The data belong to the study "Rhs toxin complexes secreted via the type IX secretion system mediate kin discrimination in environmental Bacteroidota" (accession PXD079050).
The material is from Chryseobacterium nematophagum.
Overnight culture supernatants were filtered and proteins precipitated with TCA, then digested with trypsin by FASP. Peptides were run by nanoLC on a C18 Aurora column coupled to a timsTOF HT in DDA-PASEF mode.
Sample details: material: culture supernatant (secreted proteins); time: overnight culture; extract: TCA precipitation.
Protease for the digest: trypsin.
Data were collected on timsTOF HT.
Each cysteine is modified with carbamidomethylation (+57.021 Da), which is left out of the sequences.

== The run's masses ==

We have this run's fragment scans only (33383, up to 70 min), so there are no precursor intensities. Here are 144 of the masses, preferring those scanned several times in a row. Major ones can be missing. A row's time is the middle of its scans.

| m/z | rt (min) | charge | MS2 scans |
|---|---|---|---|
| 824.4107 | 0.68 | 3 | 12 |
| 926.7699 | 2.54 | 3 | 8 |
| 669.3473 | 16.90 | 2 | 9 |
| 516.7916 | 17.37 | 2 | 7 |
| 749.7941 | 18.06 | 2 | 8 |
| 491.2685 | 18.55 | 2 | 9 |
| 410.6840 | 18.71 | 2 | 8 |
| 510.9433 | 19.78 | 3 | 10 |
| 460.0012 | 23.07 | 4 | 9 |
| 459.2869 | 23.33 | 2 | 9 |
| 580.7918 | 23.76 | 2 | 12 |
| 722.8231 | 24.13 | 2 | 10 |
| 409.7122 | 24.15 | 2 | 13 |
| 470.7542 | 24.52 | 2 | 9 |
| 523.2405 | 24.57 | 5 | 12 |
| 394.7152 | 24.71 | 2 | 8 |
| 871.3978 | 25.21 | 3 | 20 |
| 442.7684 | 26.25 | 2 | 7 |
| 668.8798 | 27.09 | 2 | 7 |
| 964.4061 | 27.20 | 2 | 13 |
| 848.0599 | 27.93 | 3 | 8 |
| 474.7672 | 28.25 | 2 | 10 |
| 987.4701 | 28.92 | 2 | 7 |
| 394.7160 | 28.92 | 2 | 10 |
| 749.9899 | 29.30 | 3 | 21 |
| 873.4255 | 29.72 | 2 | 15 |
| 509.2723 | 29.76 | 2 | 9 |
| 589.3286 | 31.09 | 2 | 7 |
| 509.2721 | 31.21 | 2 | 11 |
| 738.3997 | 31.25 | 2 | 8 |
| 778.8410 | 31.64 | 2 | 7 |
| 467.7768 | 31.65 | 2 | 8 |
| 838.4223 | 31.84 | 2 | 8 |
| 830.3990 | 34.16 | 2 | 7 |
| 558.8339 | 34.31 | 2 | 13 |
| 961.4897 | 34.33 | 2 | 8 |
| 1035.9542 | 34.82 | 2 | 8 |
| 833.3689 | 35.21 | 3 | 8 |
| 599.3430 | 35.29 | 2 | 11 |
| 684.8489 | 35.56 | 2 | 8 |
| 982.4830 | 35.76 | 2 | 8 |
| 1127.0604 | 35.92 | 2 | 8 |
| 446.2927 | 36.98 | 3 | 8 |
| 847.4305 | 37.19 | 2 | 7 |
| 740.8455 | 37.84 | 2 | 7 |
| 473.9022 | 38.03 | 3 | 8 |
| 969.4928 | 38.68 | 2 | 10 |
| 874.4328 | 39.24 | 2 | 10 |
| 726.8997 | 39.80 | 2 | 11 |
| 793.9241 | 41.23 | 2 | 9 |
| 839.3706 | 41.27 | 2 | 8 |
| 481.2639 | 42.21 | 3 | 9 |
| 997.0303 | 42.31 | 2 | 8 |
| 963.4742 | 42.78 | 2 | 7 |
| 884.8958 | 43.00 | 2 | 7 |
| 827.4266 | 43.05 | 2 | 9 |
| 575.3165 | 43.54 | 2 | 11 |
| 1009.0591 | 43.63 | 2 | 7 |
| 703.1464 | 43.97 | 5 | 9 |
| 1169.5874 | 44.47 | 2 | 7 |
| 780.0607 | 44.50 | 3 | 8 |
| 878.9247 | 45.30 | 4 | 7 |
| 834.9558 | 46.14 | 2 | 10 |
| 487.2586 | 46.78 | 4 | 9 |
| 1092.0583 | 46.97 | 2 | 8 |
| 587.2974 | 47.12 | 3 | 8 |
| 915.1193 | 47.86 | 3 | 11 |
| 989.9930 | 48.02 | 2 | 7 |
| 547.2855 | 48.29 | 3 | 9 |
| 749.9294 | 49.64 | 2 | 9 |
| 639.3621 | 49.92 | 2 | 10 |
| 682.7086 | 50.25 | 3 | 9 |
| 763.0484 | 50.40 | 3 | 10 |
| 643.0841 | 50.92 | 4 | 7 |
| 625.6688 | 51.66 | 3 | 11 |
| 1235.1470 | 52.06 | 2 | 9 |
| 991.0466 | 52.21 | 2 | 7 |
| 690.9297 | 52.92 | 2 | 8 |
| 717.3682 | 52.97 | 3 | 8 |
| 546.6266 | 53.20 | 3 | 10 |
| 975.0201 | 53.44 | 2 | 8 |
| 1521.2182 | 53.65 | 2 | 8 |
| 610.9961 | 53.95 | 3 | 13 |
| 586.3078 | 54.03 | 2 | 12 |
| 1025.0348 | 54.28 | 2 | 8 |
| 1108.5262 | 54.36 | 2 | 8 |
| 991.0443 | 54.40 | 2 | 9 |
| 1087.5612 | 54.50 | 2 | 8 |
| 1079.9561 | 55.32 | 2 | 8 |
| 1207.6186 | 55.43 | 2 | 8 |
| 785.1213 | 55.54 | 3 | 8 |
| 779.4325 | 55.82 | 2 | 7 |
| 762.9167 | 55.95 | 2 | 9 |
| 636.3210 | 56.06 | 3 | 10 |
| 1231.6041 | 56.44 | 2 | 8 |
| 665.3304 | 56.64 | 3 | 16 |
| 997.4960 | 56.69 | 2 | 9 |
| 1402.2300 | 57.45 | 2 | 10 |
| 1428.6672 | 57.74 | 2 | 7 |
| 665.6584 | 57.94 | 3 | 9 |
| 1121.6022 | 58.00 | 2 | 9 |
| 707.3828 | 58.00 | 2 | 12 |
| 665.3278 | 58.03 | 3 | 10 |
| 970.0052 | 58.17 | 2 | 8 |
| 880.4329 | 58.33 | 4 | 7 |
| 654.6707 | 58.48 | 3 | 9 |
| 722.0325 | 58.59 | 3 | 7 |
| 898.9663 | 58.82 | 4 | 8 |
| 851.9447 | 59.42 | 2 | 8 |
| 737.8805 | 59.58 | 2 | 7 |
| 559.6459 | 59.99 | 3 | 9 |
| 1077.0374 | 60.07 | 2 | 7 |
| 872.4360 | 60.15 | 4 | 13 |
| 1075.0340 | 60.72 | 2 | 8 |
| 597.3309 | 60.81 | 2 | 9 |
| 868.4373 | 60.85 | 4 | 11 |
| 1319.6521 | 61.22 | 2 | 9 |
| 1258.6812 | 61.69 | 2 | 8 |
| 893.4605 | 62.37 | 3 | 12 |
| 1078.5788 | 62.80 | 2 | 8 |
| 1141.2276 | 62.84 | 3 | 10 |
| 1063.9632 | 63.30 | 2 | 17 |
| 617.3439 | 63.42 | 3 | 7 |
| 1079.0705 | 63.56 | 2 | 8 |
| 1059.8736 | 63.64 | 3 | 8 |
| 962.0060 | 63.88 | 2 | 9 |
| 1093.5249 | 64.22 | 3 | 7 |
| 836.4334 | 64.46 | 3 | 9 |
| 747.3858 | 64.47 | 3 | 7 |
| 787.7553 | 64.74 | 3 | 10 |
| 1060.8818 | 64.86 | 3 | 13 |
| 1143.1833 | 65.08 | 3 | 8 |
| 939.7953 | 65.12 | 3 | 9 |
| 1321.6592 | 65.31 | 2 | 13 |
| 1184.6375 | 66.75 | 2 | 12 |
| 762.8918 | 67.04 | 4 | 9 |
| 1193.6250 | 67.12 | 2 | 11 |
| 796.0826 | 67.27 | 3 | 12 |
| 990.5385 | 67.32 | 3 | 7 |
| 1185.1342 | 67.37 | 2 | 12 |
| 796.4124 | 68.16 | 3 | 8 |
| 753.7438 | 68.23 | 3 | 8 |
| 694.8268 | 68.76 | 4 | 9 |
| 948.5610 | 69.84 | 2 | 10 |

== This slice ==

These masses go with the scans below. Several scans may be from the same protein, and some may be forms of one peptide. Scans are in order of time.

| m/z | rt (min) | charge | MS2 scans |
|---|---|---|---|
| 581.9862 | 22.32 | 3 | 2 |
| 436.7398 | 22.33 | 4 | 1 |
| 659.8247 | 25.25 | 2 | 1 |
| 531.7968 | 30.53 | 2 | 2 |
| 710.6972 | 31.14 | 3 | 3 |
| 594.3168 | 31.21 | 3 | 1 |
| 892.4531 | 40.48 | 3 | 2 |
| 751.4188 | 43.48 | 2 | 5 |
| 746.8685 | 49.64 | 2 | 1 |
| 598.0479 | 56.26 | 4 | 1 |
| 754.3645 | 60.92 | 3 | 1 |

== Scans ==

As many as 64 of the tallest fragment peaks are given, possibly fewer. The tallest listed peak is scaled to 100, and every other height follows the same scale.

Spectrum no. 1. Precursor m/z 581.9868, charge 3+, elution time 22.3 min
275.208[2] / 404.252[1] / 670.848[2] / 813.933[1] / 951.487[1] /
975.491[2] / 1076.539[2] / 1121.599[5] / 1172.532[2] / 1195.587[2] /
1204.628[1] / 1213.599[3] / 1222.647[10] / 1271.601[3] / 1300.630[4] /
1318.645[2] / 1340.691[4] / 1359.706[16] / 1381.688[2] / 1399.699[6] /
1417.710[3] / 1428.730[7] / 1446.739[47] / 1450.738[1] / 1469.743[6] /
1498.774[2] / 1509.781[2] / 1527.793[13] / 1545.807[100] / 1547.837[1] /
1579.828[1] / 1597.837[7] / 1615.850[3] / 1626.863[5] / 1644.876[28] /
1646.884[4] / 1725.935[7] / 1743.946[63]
Ion assignments:
y2: 275.208
y3: 404.252
y7: 951.487
y9: 1121.599
y10: 1222.647
y11: 1359.706
y12: 1446.739
y13: 1545.807
y14: 1644.876
b12: 1340.691
b12++: 670.848
b13: 1469.743
b14: 1597.837
y10-H2O: 1204.628
y12-H2O: 1428.730
y13-H2O: 1527.793
y14-H2O: 1626.863
y14-H2O++: 813.933
b14-H2O: 1579.828
precursor: 1743.946
First choice: VVVSHTGIFRDEEKK
P(correct): 99%

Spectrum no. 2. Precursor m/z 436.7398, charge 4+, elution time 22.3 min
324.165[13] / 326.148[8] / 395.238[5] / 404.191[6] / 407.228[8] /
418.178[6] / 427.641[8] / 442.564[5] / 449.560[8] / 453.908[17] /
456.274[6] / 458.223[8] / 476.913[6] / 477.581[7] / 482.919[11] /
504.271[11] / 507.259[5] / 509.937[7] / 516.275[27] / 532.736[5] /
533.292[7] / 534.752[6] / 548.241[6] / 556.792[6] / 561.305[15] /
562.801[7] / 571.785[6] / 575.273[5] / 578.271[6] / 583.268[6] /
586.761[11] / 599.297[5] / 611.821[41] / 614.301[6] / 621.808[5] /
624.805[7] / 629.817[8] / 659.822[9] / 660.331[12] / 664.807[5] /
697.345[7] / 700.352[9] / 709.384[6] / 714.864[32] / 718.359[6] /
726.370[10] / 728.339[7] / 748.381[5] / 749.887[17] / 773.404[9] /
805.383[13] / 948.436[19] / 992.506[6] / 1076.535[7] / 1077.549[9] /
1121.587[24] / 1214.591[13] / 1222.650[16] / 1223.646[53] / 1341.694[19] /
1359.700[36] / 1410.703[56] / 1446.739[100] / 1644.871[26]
Same neutral mass as scan 1, in a different charge state and at about the same time. Shared peaks include that scan's y9, y10, y11, y12 and y14.
Ion assignments:
y4: 533.292
y9: 1121.587
y9++: 561.305
y10: 1222.650
y10++: 611.821
y11: 1359.700
y11+++: 453.908
y12: 1446.739
y12+++: 482.919
y13++: 773.404
y14: 1644.871
y4-NH3: 516.275
y11-H2O: 1341.694
y12-H2O++: 714.864
b13-H2O++: 726.370
int(VSH): 324.165
int(SHT): 326.148
First choice: VVVSHTGIFRDEEKK
P(correct): 99%

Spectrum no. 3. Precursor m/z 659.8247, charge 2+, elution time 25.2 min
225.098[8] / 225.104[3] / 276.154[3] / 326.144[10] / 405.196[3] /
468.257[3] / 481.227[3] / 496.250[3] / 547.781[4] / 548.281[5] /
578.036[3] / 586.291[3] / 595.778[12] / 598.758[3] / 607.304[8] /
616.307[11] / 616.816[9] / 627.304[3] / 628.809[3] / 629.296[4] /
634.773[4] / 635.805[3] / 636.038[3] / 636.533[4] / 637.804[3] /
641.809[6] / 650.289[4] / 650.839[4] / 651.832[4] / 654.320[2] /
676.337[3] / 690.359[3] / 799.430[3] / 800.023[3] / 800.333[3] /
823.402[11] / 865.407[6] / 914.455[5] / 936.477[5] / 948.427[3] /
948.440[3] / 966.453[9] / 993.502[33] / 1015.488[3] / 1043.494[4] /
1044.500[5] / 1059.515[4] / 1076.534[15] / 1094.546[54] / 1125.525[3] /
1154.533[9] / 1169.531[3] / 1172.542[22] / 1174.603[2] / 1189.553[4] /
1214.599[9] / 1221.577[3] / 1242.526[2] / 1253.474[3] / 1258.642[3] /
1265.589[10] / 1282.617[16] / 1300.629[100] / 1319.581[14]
Ion assignments:
y2: 276.154
y3: 405.196
y5: 676.337
y6: 823.402
y7: 936.477
y8: 993.502
y9: 1094.546
y9++: 547.781
y10++: 616.307
b2: 225.098
b3: 326.144
b5: 496.250
b7: 799.430
b8: 914.455
b9: 1043.494
b10: 1172.542
y9-H2O: 1076.534
y10-NH3: 1214.599
y10-H2O++: 607.304
b10-H2O: 1154.533
a5: 468.257
y9++ isotope: 548.281
First choice: SHTGIFRDEEK
P(correct): 99%

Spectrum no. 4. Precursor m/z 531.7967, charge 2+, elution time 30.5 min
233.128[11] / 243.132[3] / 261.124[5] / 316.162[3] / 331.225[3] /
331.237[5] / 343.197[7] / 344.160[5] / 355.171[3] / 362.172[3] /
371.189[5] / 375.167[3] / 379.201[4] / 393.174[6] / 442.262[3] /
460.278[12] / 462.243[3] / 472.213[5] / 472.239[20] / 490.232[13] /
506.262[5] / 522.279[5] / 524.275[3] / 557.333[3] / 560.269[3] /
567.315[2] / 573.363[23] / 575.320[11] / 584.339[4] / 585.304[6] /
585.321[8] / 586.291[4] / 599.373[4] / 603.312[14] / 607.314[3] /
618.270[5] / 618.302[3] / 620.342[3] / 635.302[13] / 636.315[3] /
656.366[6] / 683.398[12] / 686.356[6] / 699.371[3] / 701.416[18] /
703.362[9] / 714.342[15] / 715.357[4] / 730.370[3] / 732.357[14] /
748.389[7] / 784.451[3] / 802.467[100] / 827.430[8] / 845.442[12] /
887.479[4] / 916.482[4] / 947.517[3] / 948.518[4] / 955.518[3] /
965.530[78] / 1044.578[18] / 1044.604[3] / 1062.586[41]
Ion assignments:
y3: 331.237
y4: 460.278
y5: 573.363
b4: 490.232
b5: 603.312
b6: 732.357
b8: 916.482
y4-H2O: 442.262
b4-H2O: 472.213
b5-H2O: 585.304
b5-NH3: 586.291
b6-H2O: 714.342
a5: 575.320
precursor: 1062.586
First choice: LNFDLEALK
P(correct): 95%

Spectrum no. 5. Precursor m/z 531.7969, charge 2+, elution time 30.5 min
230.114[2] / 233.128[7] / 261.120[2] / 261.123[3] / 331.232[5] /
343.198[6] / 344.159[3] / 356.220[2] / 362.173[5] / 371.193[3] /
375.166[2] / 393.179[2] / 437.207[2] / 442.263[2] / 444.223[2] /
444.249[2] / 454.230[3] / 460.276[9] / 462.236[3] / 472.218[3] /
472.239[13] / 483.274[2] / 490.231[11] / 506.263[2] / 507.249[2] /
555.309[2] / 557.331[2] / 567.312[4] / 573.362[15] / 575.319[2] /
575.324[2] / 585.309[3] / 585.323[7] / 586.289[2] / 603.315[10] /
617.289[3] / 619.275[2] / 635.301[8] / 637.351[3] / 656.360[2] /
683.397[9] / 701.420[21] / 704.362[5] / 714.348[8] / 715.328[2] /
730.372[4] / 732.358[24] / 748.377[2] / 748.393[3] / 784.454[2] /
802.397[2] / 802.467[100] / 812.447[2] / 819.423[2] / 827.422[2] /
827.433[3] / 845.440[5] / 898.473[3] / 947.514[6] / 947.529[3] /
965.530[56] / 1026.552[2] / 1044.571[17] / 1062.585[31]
Same precursor as scan 4 and at about the same time. Recurring here: scan 4's b4, b5, b6, y3, y4 and y5.
Ion assignments:
y3: 331.232
y4: 460.276
y5: 573.362
b4: 490.231
b5: 603.315
b6: 732.358
y4-H2O: 442.263
b4-H2O: 472.218
b5-H2O: 585.309
b5-NH3: 586.289
b6-H2O: 714.348
b6-NH3: 715.328
b8-H2O: 898.473
a4: 462.236
a5: 575.319
a6: 704.362
precursor: 1062.585
First choice: LNFDLEALK
P(correct): 90%

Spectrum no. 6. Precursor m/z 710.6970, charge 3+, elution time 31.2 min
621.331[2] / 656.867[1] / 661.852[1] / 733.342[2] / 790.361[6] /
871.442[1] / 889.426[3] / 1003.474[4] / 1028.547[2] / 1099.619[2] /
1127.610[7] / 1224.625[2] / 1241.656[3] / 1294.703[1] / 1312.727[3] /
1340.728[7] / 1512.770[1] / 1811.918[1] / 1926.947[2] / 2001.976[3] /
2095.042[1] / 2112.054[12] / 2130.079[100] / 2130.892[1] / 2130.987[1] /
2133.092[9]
Ion assignments: none made
First choice: unknown
Several fragments fit a peptide of similar m/z: KPSPDKEVFVNVGDEVANGK, charge 3, m/z 710.37; its peaks: b9 1028.547, b10 1127.610, b11 1241.656, b12 1340.728, b14 1512.770, b17 1811.918

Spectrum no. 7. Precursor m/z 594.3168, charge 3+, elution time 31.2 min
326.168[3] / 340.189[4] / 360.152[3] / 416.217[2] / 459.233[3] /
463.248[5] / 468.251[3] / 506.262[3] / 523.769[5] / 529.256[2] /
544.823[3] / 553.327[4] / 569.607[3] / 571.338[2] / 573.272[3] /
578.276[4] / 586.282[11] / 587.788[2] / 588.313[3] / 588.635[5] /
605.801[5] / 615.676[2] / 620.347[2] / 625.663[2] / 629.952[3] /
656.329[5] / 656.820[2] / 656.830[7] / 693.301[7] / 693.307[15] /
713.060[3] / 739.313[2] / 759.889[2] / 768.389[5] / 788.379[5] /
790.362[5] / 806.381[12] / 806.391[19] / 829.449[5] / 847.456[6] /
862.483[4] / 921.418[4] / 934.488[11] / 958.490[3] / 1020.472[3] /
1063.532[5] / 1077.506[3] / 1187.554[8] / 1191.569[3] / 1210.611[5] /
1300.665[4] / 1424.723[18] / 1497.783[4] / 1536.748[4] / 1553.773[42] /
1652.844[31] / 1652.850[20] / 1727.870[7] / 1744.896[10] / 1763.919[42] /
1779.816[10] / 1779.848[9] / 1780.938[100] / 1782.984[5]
Ion assignments:
y4: 463.248
y5: 578.276
y6: 693.307
y7: 806.391
y8: 934.488
y9: 1063.532
y10: 1210.611
y10++: 605.801
y11++: 656.329
y12: 1424.723
y13: 1553.773
y14: 1652.844
b5: 571.338
b7: 847.456
b9++: 544.823
y7-H2O: 788.379
y8-NH3++: 459.233
y13-NH3: 1536.748
y13-H2O++: 768.389
b3-NH3: 340.189
b5-H2O: 553.327
b7-H2O: 829.449
b11-H2O: 1300.665
precursor-H2O+++: 588.313
precursor-NH3+++: 588.635
precursor: 1780.938
int(TFEK): 506.262
y11++ isotope: 656.830
First choice: KVEITFEKLDDNTTK
P(correct): 99%

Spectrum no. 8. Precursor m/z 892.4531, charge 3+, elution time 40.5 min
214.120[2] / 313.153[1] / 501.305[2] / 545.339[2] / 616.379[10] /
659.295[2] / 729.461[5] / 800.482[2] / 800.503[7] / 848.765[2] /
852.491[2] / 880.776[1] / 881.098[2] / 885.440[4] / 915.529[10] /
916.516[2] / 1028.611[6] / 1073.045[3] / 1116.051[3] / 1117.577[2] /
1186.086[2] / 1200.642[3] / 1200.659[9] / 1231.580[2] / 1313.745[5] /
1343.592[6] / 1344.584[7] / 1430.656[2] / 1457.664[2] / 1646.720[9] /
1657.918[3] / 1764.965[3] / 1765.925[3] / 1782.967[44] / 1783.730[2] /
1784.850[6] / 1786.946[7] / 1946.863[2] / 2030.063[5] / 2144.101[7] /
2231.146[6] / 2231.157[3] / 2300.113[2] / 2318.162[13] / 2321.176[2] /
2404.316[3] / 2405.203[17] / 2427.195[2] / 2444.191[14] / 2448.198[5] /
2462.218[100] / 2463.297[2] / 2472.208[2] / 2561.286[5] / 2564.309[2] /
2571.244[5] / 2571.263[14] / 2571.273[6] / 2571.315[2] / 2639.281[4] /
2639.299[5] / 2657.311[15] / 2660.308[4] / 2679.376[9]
Ion assignments:
y4: 545.339
y5: 616.379
y6: 729.461
y7: 800.503
y8: 915.529
y9: 1028.611
y11: 1200.659
y12: 1313.745
y15: 1657.918
y16: 1786.946
y18: 2030.063
y19: 2144.101
y20: 2231.146
y20++: 1116.051
y21: 2318.162
y22: 2405.203
y23: 2462.218
y24: 2561.286
b2: 214.120
b19: 1946.863
y23-H2O: 2444.191
b13-H2O: 1344.584
b14-H2O: 1457.664
First choice: NVGSSSNNEERSTLGDIDALAELKR
P(correct): 99%

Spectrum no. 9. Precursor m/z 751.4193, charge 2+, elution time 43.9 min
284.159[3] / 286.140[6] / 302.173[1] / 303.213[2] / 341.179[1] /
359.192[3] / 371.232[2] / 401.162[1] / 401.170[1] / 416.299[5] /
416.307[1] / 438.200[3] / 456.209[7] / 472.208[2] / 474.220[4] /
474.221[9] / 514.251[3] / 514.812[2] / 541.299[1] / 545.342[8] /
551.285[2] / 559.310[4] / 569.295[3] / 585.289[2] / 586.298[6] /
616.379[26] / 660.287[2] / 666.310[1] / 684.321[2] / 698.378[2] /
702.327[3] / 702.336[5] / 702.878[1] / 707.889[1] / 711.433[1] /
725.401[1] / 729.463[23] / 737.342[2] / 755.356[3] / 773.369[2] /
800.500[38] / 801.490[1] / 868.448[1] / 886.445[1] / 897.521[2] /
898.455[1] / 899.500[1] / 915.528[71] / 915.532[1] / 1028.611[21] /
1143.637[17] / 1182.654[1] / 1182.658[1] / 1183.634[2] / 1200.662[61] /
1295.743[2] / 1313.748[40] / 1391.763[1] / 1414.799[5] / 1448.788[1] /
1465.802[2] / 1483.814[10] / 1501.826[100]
Compared with scan 8, this peptide measures about 1173.51 Da lighter. Recurring here: that scan's y4, y5, y6, y7, y8, y9, y11 and y12.
Ion assignments:
y2: 303.213
y3: 416.299
y4: 545.342
y5: 616.379
y6: 729.463
y7: 800.500
y8: 915.528
y9: 1028.611
y9++: 514.812
y10: 1143.637
y11: 1200.662
y12: 1313.748
y13: 1414.799
b3: 302.173
b4: 359.192
b5: 474.220
b7: 702.327
b8: 773.369
b9: 886.445
y8-H2O: 897.521
y11-H2O: 1182.654
y11-NH3: 1183.634
y12-H2O: 1295.743
b3-H2O: 284.159
b4-H2O: 341.179
b5-H2O: 456.209
b6-H2O: 569.295
b7-H2O: 684.321
b8-H2O: 755.356
b9-H2O: 868.448
precursor: 1501.826
int(LGD): 286.140
int(ELK): 371.232
int(GDID): 401.170
First choice: STLGDIDALAELKR
P(correct): 99%

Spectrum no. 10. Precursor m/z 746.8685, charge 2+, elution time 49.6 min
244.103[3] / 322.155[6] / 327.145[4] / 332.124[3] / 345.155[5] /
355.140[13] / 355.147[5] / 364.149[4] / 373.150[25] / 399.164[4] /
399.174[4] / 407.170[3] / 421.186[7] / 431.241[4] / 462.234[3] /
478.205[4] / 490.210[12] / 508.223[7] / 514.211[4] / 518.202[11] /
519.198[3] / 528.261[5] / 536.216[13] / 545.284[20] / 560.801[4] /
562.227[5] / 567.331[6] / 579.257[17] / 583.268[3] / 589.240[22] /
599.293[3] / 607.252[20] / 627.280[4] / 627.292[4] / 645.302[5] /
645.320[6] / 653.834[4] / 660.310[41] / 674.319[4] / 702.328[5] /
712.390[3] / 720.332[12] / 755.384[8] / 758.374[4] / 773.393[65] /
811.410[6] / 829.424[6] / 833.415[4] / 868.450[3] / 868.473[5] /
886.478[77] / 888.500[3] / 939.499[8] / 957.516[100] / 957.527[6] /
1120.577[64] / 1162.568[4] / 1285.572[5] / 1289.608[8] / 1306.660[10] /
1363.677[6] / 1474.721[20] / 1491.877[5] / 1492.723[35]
Ion assignments:
y3: 431.241
y4: 545.284
y5: 660.310
y6: 773.393
y7: 886.478
y8: 957.516
y9: 1120.577
y10: 1306.660
y10++: 653.834
y11: 1363.677
b3: 373.150
b4: 536.216
b5: 607.252
b6: 720.332
b7: 833.415
y4-NH3: 528.261
y6-H2O: 755.384
y7-H2O: 868.473
y8-H2O: 939.499
y10-NH3++: 645.320
b3-H2O: 355.140
b4-H2O: 518.202
b5-H2O: 589.240
b6-H2O: 702.328
a3: 345.155
a4: 508.223
a5: 579.257
precursor: 1492.723
int(NFH): 399.174
int(GWY): 407.170
int(WYA): 421.186
int(GWYA): 478.205
First choice: EGWYAILDNFHK
P(correct): 99%

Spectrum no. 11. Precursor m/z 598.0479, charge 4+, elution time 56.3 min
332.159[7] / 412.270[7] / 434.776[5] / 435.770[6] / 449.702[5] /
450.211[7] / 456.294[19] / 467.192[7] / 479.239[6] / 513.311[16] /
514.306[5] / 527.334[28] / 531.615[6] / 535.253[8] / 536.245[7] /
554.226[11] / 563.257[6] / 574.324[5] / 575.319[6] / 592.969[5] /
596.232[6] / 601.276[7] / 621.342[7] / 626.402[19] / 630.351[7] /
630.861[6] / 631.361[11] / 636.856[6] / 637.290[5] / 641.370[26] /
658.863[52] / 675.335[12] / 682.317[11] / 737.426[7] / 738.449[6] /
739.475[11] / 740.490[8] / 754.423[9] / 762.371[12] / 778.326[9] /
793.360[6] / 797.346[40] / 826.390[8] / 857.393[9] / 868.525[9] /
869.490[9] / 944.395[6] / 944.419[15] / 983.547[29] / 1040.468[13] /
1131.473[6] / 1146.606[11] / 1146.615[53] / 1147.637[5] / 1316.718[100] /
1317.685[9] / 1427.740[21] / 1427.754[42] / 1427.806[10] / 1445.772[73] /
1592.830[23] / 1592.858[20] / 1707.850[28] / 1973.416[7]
Ion assignments:
y3: 412.270
y4: 513.311
y5: 626.402
y6: 739.475
y7: 868.525
y8: 983.547
y9: 1146.615
y10++: 630.351
y11: 1316.718
y11++: 658.863
y12: 1445.772
y13: 1592.830
y13+++: 531.615
y14: 1707.850
b5: 535.253
b6: 682.317
b7: 797.346
b8: 944.419
y10-H2O++: 621.342
y12-H2O: 1427.754
int(FGFD): 467.192
First choice: DKSFGFDFEGIYDEIITHKK
P(correct): 99%

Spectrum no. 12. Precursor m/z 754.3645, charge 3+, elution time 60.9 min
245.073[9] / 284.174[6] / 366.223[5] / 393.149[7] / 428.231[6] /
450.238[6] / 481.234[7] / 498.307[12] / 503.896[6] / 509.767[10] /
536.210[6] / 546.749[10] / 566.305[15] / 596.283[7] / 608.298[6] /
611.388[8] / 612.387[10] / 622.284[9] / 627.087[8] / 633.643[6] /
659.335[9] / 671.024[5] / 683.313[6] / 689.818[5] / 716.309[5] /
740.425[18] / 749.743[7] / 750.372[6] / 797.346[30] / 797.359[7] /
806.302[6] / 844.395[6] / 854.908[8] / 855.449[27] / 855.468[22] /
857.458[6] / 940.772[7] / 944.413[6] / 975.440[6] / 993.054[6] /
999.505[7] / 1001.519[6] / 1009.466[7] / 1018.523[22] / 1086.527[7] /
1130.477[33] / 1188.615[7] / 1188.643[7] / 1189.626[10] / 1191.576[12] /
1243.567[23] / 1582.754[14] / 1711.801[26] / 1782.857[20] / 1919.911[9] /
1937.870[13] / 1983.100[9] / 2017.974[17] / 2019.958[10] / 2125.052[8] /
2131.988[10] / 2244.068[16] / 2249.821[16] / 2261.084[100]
Compared with scan 11, the neutral mass is about 128.09 Da lighter. Shared peaks include scan 11's b7 and b8. Shifted by that mass: scan 11's y3 to 284.174 (y2 here), y5 to 498.307 (y4 here), y6 to 611.388 (y5 here), y7 to 740.425 (y6 here), y8 to 855.449 (y7 here).
Ion assignments:
y2: 284.174
y4: 498.307
y5: 611.388
y6: 740.425
y7: 855.449
y7++: 428.231
y8: 1018.523
y8++: 509.767
y9++: 566.305
y10: 1188.615
y11++: 659.335
y17: 2017.974
y17++: 1009.466
b7: 797.346
b8: 944.413
b10: 1130.477
b11: 1243.567
b11++: 622.284
y14-H2O++: 854.908
precursor: 2261.084
y10 isotope: 1189.626
First choice: DKSFGFDFEGIYDEIITHK
P(correct): 99%

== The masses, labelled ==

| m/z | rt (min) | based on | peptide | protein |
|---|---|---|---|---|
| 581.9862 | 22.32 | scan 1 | VVVSHTGIFRDEEKK | Small ribosomal subunit protein bS1 (A0A3M7L991) |
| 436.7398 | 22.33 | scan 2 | VVVSHTGIFRDEEKK | Small ribosomal subunit protein bS1 (A0A3M7L991) |
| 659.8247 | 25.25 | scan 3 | SHTGIFRDEEK | Small ribosomal subunit protein bS1 (A0A3M7L991) |
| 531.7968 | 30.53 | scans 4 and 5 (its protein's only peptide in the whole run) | LNFDLEALK | Uncharacterized protein (A0A3M7TI39) (rests on one peptide) |
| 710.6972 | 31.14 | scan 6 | unassigned | - |
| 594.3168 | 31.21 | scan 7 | KVEITFEKLDDNTTK | Activator of HSP90 ATPase (A0A3M7LAP4) |
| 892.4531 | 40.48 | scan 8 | NVGSSSNNEERSTLGDIDALAELKR | Small ribosomal subunit protein bS1 (A0A3M7L991) |
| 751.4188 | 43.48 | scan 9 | STLGDIDALAELKR | Small ribosomal subunit protein bS1 (A0A3M7L991) |
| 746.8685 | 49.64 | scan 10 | EGWYAILDNFHK | Activator of HSP90 ATPase (A0A3M7LAP4) |
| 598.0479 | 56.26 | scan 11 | DKSFGFDFEGIYDEIITHKK | Activator of HSP90 ATPase (A0A3M7LAP4) |
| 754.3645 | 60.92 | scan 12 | DKSFGFDFEGIYDEIITHK | Activator of HSP90 ATPase (A0A3M7LAP4) |

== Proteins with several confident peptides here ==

- Scans 1, 2, 3, 8 and 9: 4 peptides of Small ribosomal subunit protein bS1 (D1631_12990, A0A3M7L991). These scans cover residues 543-557 and 565-589 of its 595 residues.
- Scans 7, 10, 11 and 12: 4 peptides of Activator of HSP90 ATPase (D1632_12810, A0A3M7LAP4). These scans cover residues 60-79, 89-103 and 121-132 of its 137 residues.